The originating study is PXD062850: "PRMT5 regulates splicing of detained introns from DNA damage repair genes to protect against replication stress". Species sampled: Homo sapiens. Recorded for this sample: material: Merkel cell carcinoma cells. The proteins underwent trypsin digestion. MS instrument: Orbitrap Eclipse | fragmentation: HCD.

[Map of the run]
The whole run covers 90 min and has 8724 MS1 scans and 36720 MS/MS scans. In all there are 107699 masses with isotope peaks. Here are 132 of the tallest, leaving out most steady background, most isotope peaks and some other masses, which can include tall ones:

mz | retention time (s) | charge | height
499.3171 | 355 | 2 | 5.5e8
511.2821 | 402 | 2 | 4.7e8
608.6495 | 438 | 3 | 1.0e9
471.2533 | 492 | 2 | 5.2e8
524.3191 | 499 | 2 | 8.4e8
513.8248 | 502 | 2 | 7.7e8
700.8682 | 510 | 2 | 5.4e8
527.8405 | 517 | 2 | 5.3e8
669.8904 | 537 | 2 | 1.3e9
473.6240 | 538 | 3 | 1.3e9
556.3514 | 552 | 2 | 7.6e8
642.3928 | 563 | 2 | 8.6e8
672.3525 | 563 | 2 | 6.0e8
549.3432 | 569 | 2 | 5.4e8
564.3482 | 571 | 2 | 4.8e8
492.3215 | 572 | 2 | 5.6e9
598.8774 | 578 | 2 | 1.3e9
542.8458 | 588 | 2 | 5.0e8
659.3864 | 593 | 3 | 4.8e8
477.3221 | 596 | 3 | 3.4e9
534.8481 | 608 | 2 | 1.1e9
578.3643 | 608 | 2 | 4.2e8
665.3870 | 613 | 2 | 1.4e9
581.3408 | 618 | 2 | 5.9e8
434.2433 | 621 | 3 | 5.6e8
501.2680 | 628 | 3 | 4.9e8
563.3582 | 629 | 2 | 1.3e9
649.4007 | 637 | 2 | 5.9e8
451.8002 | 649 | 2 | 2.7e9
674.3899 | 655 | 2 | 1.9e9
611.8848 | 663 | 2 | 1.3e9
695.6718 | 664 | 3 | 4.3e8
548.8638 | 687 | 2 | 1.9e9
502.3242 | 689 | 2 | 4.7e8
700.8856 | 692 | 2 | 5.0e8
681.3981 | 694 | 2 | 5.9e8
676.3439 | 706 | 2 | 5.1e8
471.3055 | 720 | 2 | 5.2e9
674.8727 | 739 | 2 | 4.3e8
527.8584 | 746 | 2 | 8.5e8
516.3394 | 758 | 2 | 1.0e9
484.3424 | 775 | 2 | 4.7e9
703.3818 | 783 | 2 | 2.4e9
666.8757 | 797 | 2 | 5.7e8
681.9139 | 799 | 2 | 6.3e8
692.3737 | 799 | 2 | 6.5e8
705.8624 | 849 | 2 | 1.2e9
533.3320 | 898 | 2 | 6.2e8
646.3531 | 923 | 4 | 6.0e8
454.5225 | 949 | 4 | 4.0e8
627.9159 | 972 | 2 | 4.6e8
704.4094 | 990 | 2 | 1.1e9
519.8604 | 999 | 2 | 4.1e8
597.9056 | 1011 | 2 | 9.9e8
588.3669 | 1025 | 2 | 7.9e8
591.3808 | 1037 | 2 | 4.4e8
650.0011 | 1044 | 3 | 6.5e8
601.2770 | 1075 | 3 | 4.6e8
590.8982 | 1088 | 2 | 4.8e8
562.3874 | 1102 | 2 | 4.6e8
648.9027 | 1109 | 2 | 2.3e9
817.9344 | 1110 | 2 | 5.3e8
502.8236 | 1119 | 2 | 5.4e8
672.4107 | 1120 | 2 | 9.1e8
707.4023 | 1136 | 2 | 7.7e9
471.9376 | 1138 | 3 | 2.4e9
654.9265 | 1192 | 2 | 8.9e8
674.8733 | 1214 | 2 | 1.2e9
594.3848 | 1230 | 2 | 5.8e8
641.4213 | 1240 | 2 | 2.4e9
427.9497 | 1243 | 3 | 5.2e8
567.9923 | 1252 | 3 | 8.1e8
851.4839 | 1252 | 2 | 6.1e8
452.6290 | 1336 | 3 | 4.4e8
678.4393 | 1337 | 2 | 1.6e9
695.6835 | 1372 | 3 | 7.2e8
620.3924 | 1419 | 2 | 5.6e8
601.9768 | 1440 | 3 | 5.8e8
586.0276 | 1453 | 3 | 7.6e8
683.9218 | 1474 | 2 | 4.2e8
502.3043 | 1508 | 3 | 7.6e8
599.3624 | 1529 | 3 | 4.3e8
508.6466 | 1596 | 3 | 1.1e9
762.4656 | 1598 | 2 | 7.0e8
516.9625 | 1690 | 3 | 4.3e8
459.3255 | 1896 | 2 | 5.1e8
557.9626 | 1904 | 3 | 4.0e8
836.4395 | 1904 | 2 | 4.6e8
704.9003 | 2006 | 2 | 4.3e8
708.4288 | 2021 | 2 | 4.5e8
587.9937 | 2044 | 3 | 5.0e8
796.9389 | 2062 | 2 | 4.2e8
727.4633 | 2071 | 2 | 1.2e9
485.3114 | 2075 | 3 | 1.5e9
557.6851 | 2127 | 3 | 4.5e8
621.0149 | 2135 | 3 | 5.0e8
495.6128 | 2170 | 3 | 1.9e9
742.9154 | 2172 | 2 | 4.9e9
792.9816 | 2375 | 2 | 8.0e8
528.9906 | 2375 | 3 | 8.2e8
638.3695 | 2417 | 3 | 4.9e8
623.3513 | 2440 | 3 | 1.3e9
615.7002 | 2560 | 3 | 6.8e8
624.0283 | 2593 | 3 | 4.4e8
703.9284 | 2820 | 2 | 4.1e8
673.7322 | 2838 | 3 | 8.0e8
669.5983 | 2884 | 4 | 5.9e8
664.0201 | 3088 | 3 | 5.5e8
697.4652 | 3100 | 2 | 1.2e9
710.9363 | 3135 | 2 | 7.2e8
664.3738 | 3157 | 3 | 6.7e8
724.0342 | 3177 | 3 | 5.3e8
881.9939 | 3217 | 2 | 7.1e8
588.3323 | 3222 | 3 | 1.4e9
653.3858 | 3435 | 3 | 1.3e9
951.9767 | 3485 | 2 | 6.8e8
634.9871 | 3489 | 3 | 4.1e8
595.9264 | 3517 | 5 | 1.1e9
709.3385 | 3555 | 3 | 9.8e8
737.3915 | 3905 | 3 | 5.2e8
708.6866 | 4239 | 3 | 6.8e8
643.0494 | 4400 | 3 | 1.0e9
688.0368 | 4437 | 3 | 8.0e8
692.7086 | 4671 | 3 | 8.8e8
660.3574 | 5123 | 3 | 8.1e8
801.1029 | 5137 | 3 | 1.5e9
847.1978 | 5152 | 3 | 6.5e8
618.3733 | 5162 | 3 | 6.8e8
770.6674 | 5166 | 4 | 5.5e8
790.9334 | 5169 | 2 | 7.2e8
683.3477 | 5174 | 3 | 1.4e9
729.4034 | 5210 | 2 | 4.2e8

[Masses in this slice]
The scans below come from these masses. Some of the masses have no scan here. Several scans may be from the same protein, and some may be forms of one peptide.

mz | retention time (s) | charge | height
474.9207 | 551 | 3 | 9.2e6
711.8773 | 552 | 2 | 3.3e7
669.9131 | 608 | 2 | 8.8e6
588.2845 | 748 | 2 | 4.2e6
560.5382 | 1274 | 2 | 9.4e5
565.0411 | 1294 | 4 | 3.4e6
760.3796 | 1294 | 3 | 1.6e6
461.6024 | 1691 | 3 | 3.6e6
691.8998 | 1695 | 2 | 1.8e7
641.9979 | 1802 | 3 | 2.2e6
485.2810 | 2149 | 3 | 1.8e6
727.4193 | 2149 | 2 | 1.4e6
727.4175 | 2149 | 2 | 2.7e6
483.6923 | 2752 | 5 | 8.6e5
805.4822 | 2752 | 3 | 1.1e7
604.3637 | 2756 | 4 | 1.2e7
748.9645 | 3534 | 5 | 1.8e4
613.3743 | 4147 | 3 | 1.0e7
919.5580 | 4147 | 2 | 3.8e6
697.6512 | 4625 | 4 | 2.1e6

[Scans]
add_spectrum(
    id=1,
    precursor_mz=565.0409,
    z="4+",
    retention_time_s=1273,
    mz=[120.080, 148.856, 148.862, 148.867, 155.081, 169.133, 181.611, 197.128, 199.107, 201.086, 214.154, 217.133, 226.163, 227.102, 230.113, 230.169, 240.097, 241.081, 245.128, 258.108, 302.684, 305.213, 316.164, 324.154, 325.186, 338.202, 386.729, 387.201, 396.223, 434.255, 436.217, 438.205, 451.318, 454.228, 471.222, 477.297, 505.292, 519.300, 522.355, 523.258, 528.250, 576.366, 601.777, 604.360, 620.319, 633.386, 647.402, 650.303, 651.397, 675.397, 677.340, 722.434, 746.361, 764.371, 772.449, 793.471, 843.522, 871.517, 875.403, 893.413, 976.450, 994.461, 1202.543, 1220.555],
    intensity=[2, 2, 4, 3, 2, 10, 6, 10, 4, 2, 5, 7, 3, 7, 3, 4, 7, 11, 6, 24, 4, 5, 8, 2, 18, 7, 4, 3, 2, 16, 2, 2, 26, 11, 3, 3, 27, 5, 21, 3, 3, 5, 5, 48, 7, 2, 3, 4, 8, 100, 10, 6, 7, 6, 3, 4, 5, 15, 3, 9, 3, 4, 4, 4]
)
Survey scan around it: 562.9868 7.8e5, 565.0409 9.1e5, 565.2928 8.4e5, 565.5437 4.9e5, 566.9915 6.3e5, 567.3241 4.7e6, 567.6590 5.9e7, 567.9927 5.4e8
Candidate sequences:
  [TMTpro]-EADGSETPEPFAAEAK[TMTpro] [near certain]
Source protein: Staphylococcal nuclease domain-containing protein 1 (SND1, Q7KZF4)
Annotated peaks: imm(F) at 120.080; y1++ at 226.163; tag ion at 305.213; internal-PFA at 316.164; internal-PEP at 324.154; internal-PFAA at 387.201; b1 at 434.255; y1 at 451.318; internal-PEPF at 471.222; a2 at 477.297; b2 at 505.292; y7++ at 519.300; y2 at 522.355; b3 at 620.319; y3-H2O at 633.386; y3 at 651.397; b4 at 677.340; y4 at 722.434; b5-H2O at 746.361; b5 at 764.371; y5 at 793.471; b6-H2O at 875.403; b6 at 893.413; b7-H2O at 976.450; b7 at 994.461; b9-H2O at 1202.543; b9 at 1220.555

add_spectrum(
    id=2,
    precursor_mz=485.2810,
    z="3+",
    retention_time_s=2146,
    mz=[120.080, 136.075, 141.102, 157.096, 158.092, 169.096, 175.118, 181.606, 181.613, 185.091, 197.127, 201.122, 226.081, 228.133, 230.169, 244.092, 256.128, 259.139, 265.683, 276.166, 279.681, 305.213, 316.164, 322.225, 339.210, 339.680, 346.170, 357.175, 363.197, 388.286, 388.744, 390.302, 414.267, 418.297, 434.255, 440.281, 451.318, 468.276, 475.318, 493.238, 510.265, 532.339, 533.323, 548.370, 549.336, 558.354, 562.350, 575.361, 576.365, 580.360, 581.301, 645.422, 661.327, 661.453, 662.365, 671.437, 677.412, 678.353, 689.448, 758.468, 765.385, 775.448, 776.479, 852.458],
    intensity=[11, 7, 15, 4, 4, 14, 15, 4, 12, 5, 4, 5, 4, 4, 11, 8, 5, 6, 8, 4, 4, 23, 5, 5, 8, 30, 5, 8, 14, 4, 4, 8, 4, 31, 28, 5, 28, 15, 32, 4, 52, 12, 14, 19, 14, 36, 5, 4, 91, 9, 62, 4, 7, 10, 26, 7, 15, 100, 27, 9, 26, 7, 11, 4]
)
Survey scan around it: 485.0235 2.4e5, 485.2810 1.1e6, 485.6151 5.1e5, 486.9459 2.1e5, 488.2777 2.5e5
Candidate sequences:
  [TMTpro]-LGTLSPAFSTR [near certain]
Source protein: Staphylococcal nuclease domain-containing protein 1 (SND1, Q7KZF4)
Annotated peaks: imm(F) at 120.080; internal-PA-CO at 141.102; internal-SP-CO at 157.096; y1-NH3 at 158.092; internal-PA at 169.096; y1 at 175.118; internal-SP at 185.091; internal-LS at 201.122; internal-SPA at 256.128; y2-NH3 at 259.139; y2 at 276.166; tag ion at 305.213; internal-PAF at 316.164; y6++ at 339.680; y3-NH3 at 346.170; y3 at 363.197; a1 at 390.302; b1 at 418.297; b2 at 475.318; y4-NH3 at 493.238; y4 at 510.265; a3 at 548.370; b3-H2O at 558.354; b3 at 576.365; y5 at 581.301; y6-NH3 at 661.327; a4 at 661.453; b4-H2O at 671.437; y6 at 678.353; b4 at 689.448; b5-H2O at 758.468; y7 at 765.385; b5 at 776.479

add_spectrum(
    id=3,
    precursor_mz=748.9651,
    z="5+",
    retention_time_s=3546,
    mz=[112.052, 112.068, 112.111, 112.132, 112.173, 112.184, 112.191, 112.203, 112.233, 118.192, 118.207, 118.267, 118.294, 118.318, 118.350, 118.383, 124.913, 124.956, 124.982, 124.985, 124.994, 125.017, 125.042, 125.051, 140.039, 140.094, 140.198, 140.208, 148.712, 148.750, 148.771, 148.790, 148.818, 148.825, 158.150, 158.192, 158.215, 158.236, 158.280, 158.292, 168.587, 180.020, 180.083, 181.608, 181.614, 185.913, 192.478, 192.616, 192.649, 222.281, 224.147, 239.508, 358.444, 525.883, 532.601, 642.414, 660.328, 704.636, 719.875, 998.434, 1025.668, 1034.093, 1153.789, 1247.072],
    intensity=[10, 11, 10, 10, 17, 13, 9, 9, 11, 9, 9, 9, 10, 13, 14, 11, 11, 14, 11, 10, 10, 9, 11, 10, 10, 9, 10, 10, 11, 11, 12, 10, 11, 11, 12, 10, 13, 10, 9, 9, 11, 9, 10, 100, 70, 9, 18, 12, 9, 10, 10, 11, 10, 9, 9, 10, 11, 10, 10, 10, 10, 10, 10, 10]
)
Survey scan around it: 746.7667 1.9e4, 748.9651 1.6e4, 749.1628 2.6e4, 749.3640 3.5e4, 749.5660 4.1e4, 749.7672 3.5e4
Candidate sequences: no confident match

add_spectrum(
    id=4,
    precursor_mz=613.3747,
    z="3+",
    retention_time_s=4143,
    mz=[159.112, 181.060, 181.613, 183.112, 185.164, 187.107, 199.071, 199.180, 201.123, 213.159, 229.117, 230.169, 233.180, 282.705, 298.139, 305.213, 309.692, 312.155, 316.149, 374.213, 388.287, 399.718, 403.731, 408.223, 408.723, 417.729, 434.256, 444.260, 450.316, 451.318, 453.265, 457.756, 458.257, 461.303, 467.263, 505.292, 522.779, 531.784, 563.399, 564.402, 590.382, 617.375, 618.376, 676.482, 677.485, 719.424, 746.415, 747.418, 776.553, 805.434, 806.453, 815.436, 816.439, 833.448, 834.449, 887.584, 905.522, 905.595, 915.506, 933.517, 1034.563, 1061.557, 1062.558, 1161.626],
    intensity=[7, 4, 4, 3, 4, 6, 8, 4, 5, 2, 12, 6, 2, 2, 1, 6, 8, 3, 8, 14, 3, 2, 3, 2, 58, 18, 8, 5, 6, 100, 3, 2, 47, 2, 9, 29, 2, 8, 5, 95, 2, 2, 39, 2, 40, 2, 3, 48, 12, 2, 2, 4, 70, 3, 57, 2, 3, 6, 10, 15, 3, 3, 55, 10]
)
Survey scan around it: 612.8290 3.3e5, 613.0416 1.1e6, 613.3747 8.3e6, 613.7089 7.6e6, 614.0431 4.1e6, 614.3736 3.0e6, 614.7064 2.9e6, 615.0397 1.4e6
Candidate sequences:
  [TMTpro]-EALESVEVLIK[TMTpro] [near certain]
Source protein: Cytoskeleton-associated protein 5 (CKAP5, Q14008)
Annotated peaks: internal-SV-CO at 159.112; internal-VL-CO at 185.164; internal-SV at 187.107; internal-VE-CO at 201.123; internal-VL at 213.159; internal-VE at 229.117; y2++ at 282.705; internal-ESV-H2O at 298.139; tag ion at 305.213; internal-ESV at 316.149; b1 at 434.256; y1 at 451.318; b2 at 505.292; y2 at 564.402; a3 at 590.382; b3 at 618.376; y3 at 677.485; a4 at 719.424; b4 at 747.418; y4 at 776.553; a5 at 806.453; b5-H2O at 816.439; b5 at 834.449; y5-H2O at 887.584; a6 at 905.522; y5 at 905.595; b6-H2O at 915.506; b6 at 933.517; a7 at 1034.563; b7 at 1062.558; b8 at 1161.626

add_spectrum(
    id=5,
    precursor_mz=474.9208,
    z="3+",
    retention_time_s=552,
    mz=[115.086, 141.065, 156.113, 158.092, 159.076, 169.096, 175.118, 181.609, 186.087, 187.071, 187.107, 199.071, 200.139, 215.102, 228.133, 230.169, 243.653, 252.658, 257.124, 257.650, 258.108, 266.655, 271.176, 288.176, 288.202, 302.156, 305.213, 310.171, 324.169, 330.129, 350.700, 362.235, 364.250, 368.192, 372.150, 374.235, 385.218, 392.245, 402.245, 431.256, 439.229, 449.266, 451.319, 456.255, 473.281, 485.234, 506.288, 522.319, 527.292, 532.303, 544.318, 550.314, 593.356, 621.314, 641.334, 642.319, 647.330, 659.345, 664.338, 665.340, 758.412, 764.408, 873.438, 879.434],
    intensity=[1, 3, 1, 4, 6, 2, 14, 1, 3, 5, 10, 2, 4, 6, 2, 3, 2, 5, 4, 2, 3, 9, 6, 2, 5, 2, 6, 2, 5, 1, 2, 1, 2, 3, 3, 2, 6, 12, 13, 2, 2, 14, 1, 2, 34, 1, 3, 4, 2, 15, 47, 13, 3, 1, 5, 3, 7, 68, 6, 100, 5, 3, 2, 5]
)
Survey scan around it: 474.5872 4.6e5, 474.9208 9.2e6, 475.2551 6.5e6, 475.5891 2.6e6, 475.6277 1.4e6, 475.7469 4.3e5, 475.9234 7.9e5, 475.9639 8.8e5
Candidate sequences:
  [TMTpro]-SGTDVDAANLR [near certain]
Source protein: Caspase-3 (CASP3, P42574)
Annotated peaks: internal-GT-H2O at 141.065; y1-NH3 at 158.092; internal-GT at 159.076; y1 at 175.118; internal-AN at 186.087; internal-DA at 187.071; internal-DV-CO at 187.107; internal-NL-CO at 200.139; internal-DV at 215.102; internal-NL at 228.133; internal-AAN at 257.124; internal-DAA at 258.108; y2-NH3 at 271.176; y2 at 288.202; tag ion at 305.213; internal-DVD at 330.129; a1 at 364.250; internal-DAAN at 372.150; y3-NH3 at 385.218; b1 at 392.245; y3 at 402.245; b2-H2O at 431.256; b2 at 449.266; y4-NH3 at 456.255; y4 at 473.281; a3 at 522.319; y5-NH3 at 527.292; b3-H2O at 532.303; y5 at 544.318; b3 at 550.314; y6-H2O at 641.334; y6-NH3 at 642.319; b4-H2O at 647.330; y6 at 659.345; b4 at 665.340; y7 at 758.412; b5 at 764.408; y8 at 873.438; b6 at 879.434

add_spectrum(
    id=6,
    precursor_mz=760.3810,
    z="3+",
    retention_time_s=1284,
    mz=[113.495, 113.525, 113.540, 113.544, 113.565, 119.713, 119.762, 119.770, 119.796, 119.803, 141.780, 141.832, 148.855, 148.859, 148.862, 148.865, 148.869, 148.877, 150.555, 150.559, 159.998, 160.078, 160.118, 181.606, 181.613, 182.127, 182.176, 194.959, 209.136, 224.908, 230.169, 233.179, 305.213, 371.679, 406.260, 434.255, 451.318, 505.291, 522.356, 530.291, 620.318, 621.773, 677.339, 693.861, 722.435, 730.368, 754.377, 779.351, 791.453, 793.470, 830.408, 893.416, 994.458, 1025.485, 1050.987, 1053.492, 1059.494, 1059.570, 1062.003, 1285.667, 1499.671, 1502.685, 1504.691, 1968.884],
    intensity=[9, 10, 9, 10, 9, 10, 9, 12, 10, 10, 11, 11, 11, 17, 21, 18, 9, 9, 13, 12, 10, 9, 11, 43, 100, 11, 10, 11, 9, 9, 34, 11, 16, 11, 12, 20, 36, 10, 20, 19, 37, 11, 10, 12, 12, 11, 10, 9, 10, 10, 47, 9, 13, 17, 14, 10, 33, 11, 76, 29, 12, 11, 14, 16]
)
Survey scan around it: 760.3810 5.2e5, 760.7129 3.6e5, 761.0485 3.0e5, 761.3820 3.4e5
Candidate sequences: unknown

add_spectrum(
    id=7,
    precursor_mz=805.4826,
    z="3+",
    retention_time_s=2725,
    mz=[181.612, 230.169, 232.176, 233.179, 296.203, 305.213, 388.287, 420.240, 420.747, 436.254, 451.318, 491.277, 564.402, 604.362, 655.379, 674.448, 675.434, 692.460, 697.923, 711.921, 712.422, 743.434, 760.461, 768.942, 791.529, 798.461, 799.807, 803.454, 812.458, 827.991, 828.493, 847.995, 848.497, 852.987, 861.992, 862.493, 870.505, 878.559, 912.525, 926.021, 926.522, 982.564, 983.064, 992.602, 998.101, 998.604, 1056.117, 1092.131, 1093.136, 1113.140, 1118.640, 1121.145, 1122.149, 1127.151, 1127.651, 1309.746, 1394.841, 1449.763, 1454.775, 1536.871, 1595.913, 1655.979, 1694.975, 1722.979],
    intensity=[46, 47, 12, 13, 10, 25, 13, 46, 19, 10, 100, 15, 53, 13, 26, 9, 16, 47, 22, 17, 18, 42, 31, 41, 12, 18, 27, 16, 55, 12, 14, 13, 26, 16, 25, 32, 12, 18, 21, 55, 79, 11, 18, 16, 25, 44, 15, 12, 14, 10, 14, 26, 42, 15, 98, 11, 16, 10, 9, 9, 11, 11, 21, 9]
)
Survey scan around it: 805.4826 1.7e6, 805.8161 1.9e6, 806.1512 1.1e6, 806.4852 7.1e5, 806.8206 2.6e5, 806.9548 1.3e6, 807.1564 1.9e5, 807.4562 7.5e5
Candidate sequences:
  [TMTpro]-DALRPPLQNINSVQLK[TMTpro] [near certain]
Source protein: Cytoskeleton-associated protein 5 (CKAP5, Q14008)
Annotated peaks: tag ion at 305.213; b1 at 420.240; b5-NH3++ at 420.747; internal-PPLQ at 436.254; y1 at 451.318; b2 at 491.277; y2 at 564.402; b3 at 604.362; b9++ at 655.379; y3-H2O at 674.448; y3-NH3 at 675.434; y3 at 692.460; b10++ at 711.921; b10++ isotope at 712.422; b4-NH3 at 743.434; b4 at 760.461; b11++ at 768.942; y4 at 791.529; parent-NH3+++ at 799.807; b12-H2O++ at 803.454; b12++ at 812.458; y12++ at 827.991; y12++ isotope at 828.493; b13-H2O++ at 852.987; b13++ at 861.992; b13++ isotope at 862.493; y5 at 878.559; b14++ at 926.021; b14++ isotope at 926.522; b15++ at 982.564; b15++ isotope at 983.064; y6 at 992.602; y15++ at 998.101; y15++ isotope at 998.604; b9 at 1309.746; b11 at 1536.871; a13 at 1694.975; b13 at 1722.979

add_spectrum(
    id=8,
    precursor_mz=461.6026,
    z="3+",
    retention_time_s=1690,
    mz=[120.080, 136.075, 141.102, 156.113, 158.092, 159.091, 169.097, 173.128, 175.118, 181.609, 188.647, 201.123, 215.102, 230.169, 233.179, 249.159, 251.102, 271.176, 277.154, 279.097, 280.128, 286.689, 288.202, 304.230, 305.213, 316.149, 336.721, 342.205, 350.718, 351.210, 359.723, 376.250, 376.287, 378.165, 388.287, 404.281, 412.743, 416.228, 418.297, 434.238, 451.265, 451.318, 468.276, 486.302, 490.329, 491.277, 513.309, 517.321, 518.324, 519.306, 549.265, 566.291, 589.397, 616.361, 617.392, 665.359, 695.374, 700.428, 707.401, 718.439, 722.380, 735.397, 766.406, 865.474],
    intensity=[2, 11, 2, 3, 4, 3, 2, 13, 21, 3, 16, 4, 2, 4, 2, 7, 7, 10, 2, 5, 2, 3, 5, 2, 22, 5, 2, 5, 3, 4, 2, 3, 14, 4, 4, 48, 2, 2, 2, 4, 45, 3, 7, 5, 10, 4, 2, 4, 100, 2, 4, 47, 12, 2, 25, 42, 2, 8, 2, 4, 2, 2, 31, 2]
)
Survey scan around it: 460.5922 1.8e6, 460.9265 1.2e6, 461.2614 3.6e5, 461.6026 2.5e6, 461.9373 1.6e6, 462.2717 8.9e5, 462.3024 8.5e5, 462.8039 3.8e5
Candidate sequences:
  [TMTpro]-VNVTVDYIR [near certain]
Source protein: Staphylococcal nuclease domain-containing protein 1 (SND1, Q7KZF4)
Annotated peaks: imm(Y) at 136.075; y1-NH3 at 158.092; internal-VT-CO at 173.128; y1 at 175.118; internal-VT at 201.123; internal-VD at 215.102; internal-YI-CO at 249.159; internal-DY-CO at 251.102; y2-NH3 at 271.176; internal-YI at 277.154; internal-DY at 279.097; y2 at 288.202; tag ion at 305.213; internal-TVD at 316.149; a1 at 376.287; internal-VDY at 378.165; b1 at 404.281; y3-NH3 at 434.238; y3 at 451.265; a2 at 490.329; b2 at 518.324; y4-NH3 at 549.265; y4 at 566.291; a3 at 589.397; b3 at 617.392; y5 at 665.359; b4-H2O at 700.428; b4 at 718.439; y6 at 766.406; y7 at 865.474

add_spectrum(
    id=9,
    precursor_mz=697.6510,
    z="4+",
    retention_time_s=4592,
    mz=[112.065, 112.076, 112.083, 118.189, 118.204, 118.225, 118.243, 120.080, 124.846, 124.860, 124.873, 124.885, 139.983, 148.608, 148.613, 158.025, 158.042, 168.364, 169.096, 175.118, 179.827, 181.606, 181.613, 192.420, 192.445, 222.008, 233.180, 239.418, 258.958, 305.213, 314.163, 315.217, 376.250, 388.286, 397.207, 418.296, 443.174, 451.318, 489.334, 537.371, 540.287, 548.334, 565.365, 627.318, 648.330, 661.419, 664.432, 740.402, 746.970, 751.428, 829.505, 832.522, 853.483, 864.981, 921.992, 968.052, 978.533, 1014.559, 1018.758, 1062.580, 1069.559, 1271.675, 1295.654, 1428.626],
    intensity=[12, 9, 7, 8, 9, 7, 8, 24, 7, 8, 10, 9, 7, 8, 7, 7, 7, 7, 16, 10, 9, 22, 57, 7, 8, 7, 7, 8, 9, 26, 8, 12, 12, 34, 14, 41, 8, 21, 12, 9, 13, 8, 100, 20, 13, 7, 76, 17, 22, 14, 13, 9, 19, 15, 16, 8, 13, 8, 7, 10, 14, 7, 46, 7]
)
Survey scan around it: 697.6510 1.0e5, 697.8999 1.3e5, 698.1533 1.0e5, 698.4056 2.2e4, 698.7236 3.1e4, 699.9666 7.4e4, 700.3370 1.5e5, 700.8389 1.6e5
Candidate sequences:
  [TMTpro]-LFVPALDK[TMTpro]PETDLLSHLDR [near certain]
Source protein: Dual specificity protein phosphatase 12 (DUSP12, Q9UNI6)
Annotated peaks: imm(F) at 120.080; internal-PA at 169.096; y1 at 175.118; tag ion at 305.213; y5++ at 314.163; internal-PALD at 397.207; b1 at 418.296; internal-PETD at 443.174; a2 at 537.371; y4 at 540.287; internal-DK[TMTpro] at 548.334; b2 at 565.365; y5 at 627.318; y11++ at 648.330; internal-LDK[TMTpro] at 661.419; b3 at 664.432; y6 at 740.402; b8++ at 746.970; internal-PALDK[TMTpro] at 829.505; b5 at 832.522; y7 at 853.483; y13++ at 921.992; b12++ at 968.052; y14++ at 978.533; y16++ at 1062.580; y9 at 1069.559; y11 at 1295.654

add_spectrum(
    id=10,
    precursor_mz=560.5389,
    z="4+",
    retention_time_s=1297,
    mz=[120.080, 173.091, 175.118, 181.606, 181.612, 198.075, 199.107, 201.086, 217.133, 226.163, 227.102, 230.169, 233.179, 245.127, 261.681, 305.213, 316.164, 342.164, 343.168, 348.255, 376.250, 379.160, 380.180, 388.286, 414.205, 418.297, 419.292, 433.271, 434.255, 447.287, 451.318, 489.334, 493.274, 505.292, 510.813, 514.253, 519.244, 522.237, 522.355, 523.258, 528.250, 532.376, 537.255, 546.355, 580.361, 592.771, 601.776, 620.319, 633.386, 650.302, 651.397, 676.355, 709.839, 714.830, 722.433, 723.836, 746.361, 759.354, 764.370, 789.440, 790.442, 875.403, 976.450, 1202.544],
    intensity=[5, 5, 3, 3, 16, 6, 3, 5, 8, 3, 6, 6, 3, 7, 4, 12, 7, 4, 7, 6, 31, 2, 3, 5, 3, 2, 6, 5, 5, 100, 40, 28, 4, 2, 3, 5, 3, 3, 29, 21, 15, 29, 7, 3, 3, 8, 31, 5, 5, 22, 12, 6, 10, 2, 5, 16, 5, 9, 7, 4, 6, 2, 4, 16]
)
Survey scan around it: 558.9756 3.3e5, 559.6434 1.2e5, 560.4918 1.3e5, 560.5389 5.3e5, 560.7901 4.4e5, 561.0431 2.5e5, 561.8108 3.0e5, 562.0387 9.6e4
Against scan 1, the neutral mass is about 18.01 Da lighter. Recurring here: that scan's b2, b3, b5, y1, y1++, y2, y3 and y4. Moved by the same mass: scan 1's b7 to 976.450, b9 to 1202.544.
Candidate sequences:
  [TMTpro]-EADGSET[Dehydrated]PEPFAAEAK[TMTpro] [likely]
  [TMTpro]-EADGSE[Dehydrated]TPEPFAAEAK[TMTpro] [long shot]
Too few site-determining ions to place the modification firmly.
Source protein: Staphylococcal nuclease domain-containing protein 1 (SND1, Q7KZF4)
Annotated peaks (first sequence): imm(F) at 120.080; y1++ at 226.163; y2++ at 261.681; tag ion at 305.213; internal-PFA at 316.164; b1 at 434.255; y1 at 451.318; b2 at 505.292; y2 at 522.355; b3 at 620.319; y3-H2O at 633.386; y3 at 651.397; y4 at 722.433; b5-H2O at 746.361; b5 at 764.370; b6-H2O at 875.403; b7 at 976.450; b9 at 1202.544

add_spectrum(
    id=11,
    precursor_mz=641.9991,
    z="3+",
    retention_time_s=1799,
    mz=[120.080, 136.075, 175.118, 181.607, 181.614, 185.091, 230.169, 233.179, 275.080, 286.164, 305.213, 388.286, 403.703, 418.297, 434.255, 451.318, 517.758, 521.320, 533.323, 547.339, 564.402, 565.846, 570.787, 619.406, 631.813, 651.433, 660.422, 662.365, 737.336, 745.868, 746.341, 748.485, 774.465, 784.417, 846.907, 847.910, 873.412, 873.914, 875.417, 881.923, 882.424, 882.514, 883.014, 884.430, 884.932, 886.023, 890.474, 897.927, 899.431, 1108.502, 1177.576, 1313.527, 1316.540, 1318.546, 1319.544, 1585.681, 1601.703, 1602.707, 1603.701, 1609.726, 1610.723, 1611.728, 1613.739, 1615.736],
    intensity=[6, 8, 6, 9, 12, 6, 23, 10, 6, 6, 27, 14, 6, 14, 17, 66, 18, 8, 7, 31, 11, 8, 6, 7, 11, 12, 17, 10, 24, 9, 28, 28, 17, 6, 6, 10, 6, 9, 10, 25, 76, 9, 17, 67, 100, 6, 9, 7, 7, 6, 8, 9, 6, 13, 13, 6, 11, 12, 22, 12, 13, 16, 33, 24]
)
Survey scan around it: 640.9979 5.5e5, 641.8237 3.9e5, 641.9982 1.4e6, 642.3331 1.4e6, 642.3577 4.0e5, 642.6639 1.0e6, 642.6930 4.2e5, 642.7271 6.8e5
Candidate sequences:
  [TMTpro]-EVEVEVESMDK[TMTpro] with a sodium ion in place of a proton (+21.982 Da); the site is not settled [toss-up]
Source protein: Staphylococcal nuclease domain-containing protein 1 (SND1, Q7KZF4), if the peptide is right
Annotated peaks: tag ion at 305.213; b1 at 434.255; y1 at 451.318; y6++ at 517.758; b2 at 533.323; y8++ at 631.813; b3 at 662.365; y10++ at 745.868; y4 at 784.417; b5 at 890.474

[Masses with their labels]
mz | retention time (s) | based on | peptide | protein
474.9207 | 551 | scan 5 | [TMTpro]-SGTDVDAANLR | CASP3
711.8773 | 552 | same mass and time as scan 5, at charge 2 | [TMTpro]-SGTDVDAANLR | CASP3
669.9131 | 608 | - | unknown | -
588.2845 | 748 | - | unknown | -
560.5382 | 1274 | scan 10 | [TMTpro]-EADGSET[Dehydrated]PEPFAAEAK[TMTpro] (site uncertain) | SND1
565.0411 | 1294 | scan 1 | [TMTpro]-EADGSETPEPFAAEAK[TMTpro] | SND1
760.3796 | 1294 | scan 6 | unknown | -
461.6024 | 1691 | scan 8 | [TMTpro]-VNVTVDYIR | SND1
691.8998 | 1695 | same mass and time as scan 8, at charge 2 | [TMTpro]-VNVTVDYIR | SND1
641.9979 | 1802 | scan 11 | [TMTpro]-EVEVEVESMDK[TMTpro] + a sodium ion in place of a proton (+21.982 Da) (site open) (only a guess) | SND1, if the peptide is right
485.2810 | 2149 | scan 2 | [TMTpro]-LGTLSPAFSTR | SND1
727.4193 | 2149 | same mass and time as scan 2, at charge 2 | [TMTpro]-LGTLSPAFSTR | SND1
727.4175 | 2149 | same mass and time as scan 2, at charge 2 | [TMTpro]-LGTLSPAFSTR | SND1
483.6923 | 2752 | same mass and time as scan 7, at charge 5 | [TMTpro]-DALRPPLQNINSVQLK[TMTpro] | CKAP5
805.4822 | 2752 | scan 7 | [TMTpro]-DALRPPLQNINSVQLK[TMTpro] | CKAP5
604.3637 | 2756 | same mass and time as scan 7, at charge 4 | [TMTpro]-DALRPPLQNINSVQLK[TMTpro] | CKAP5
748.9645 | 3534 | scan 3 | unknown | -
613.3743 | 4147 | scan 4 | [TMTpro]-EALESVEVLIK[TMTpro] | CKAP5
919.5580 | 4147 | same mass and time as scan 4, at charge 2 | [TMTpro]-EALESVEVLIK[TMTpro] | CKAP5
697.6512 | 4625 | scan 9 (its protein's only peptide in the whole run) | [TMTpro]-LFVPALDK[TMTpro]PETDLLSHLDR | DUSP12 (rests on one peptide)

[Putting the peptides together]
- Scans 1, 2, 8 and 10: 3 peptides of Staphylococcal nuclease domain-containing protein 1 (SND1, Q7KZF4). These scans cover residues 234-249, 415-423 and 777-787 of its 910 residues. Scan 11 may belong here too.
- Scans 4 and 7: 2 peptides of Cytoskeleton-associated protein 5 (CKAP5, Q14008). These scans cover residues 197-212 and 298-308 of its 2032 residues.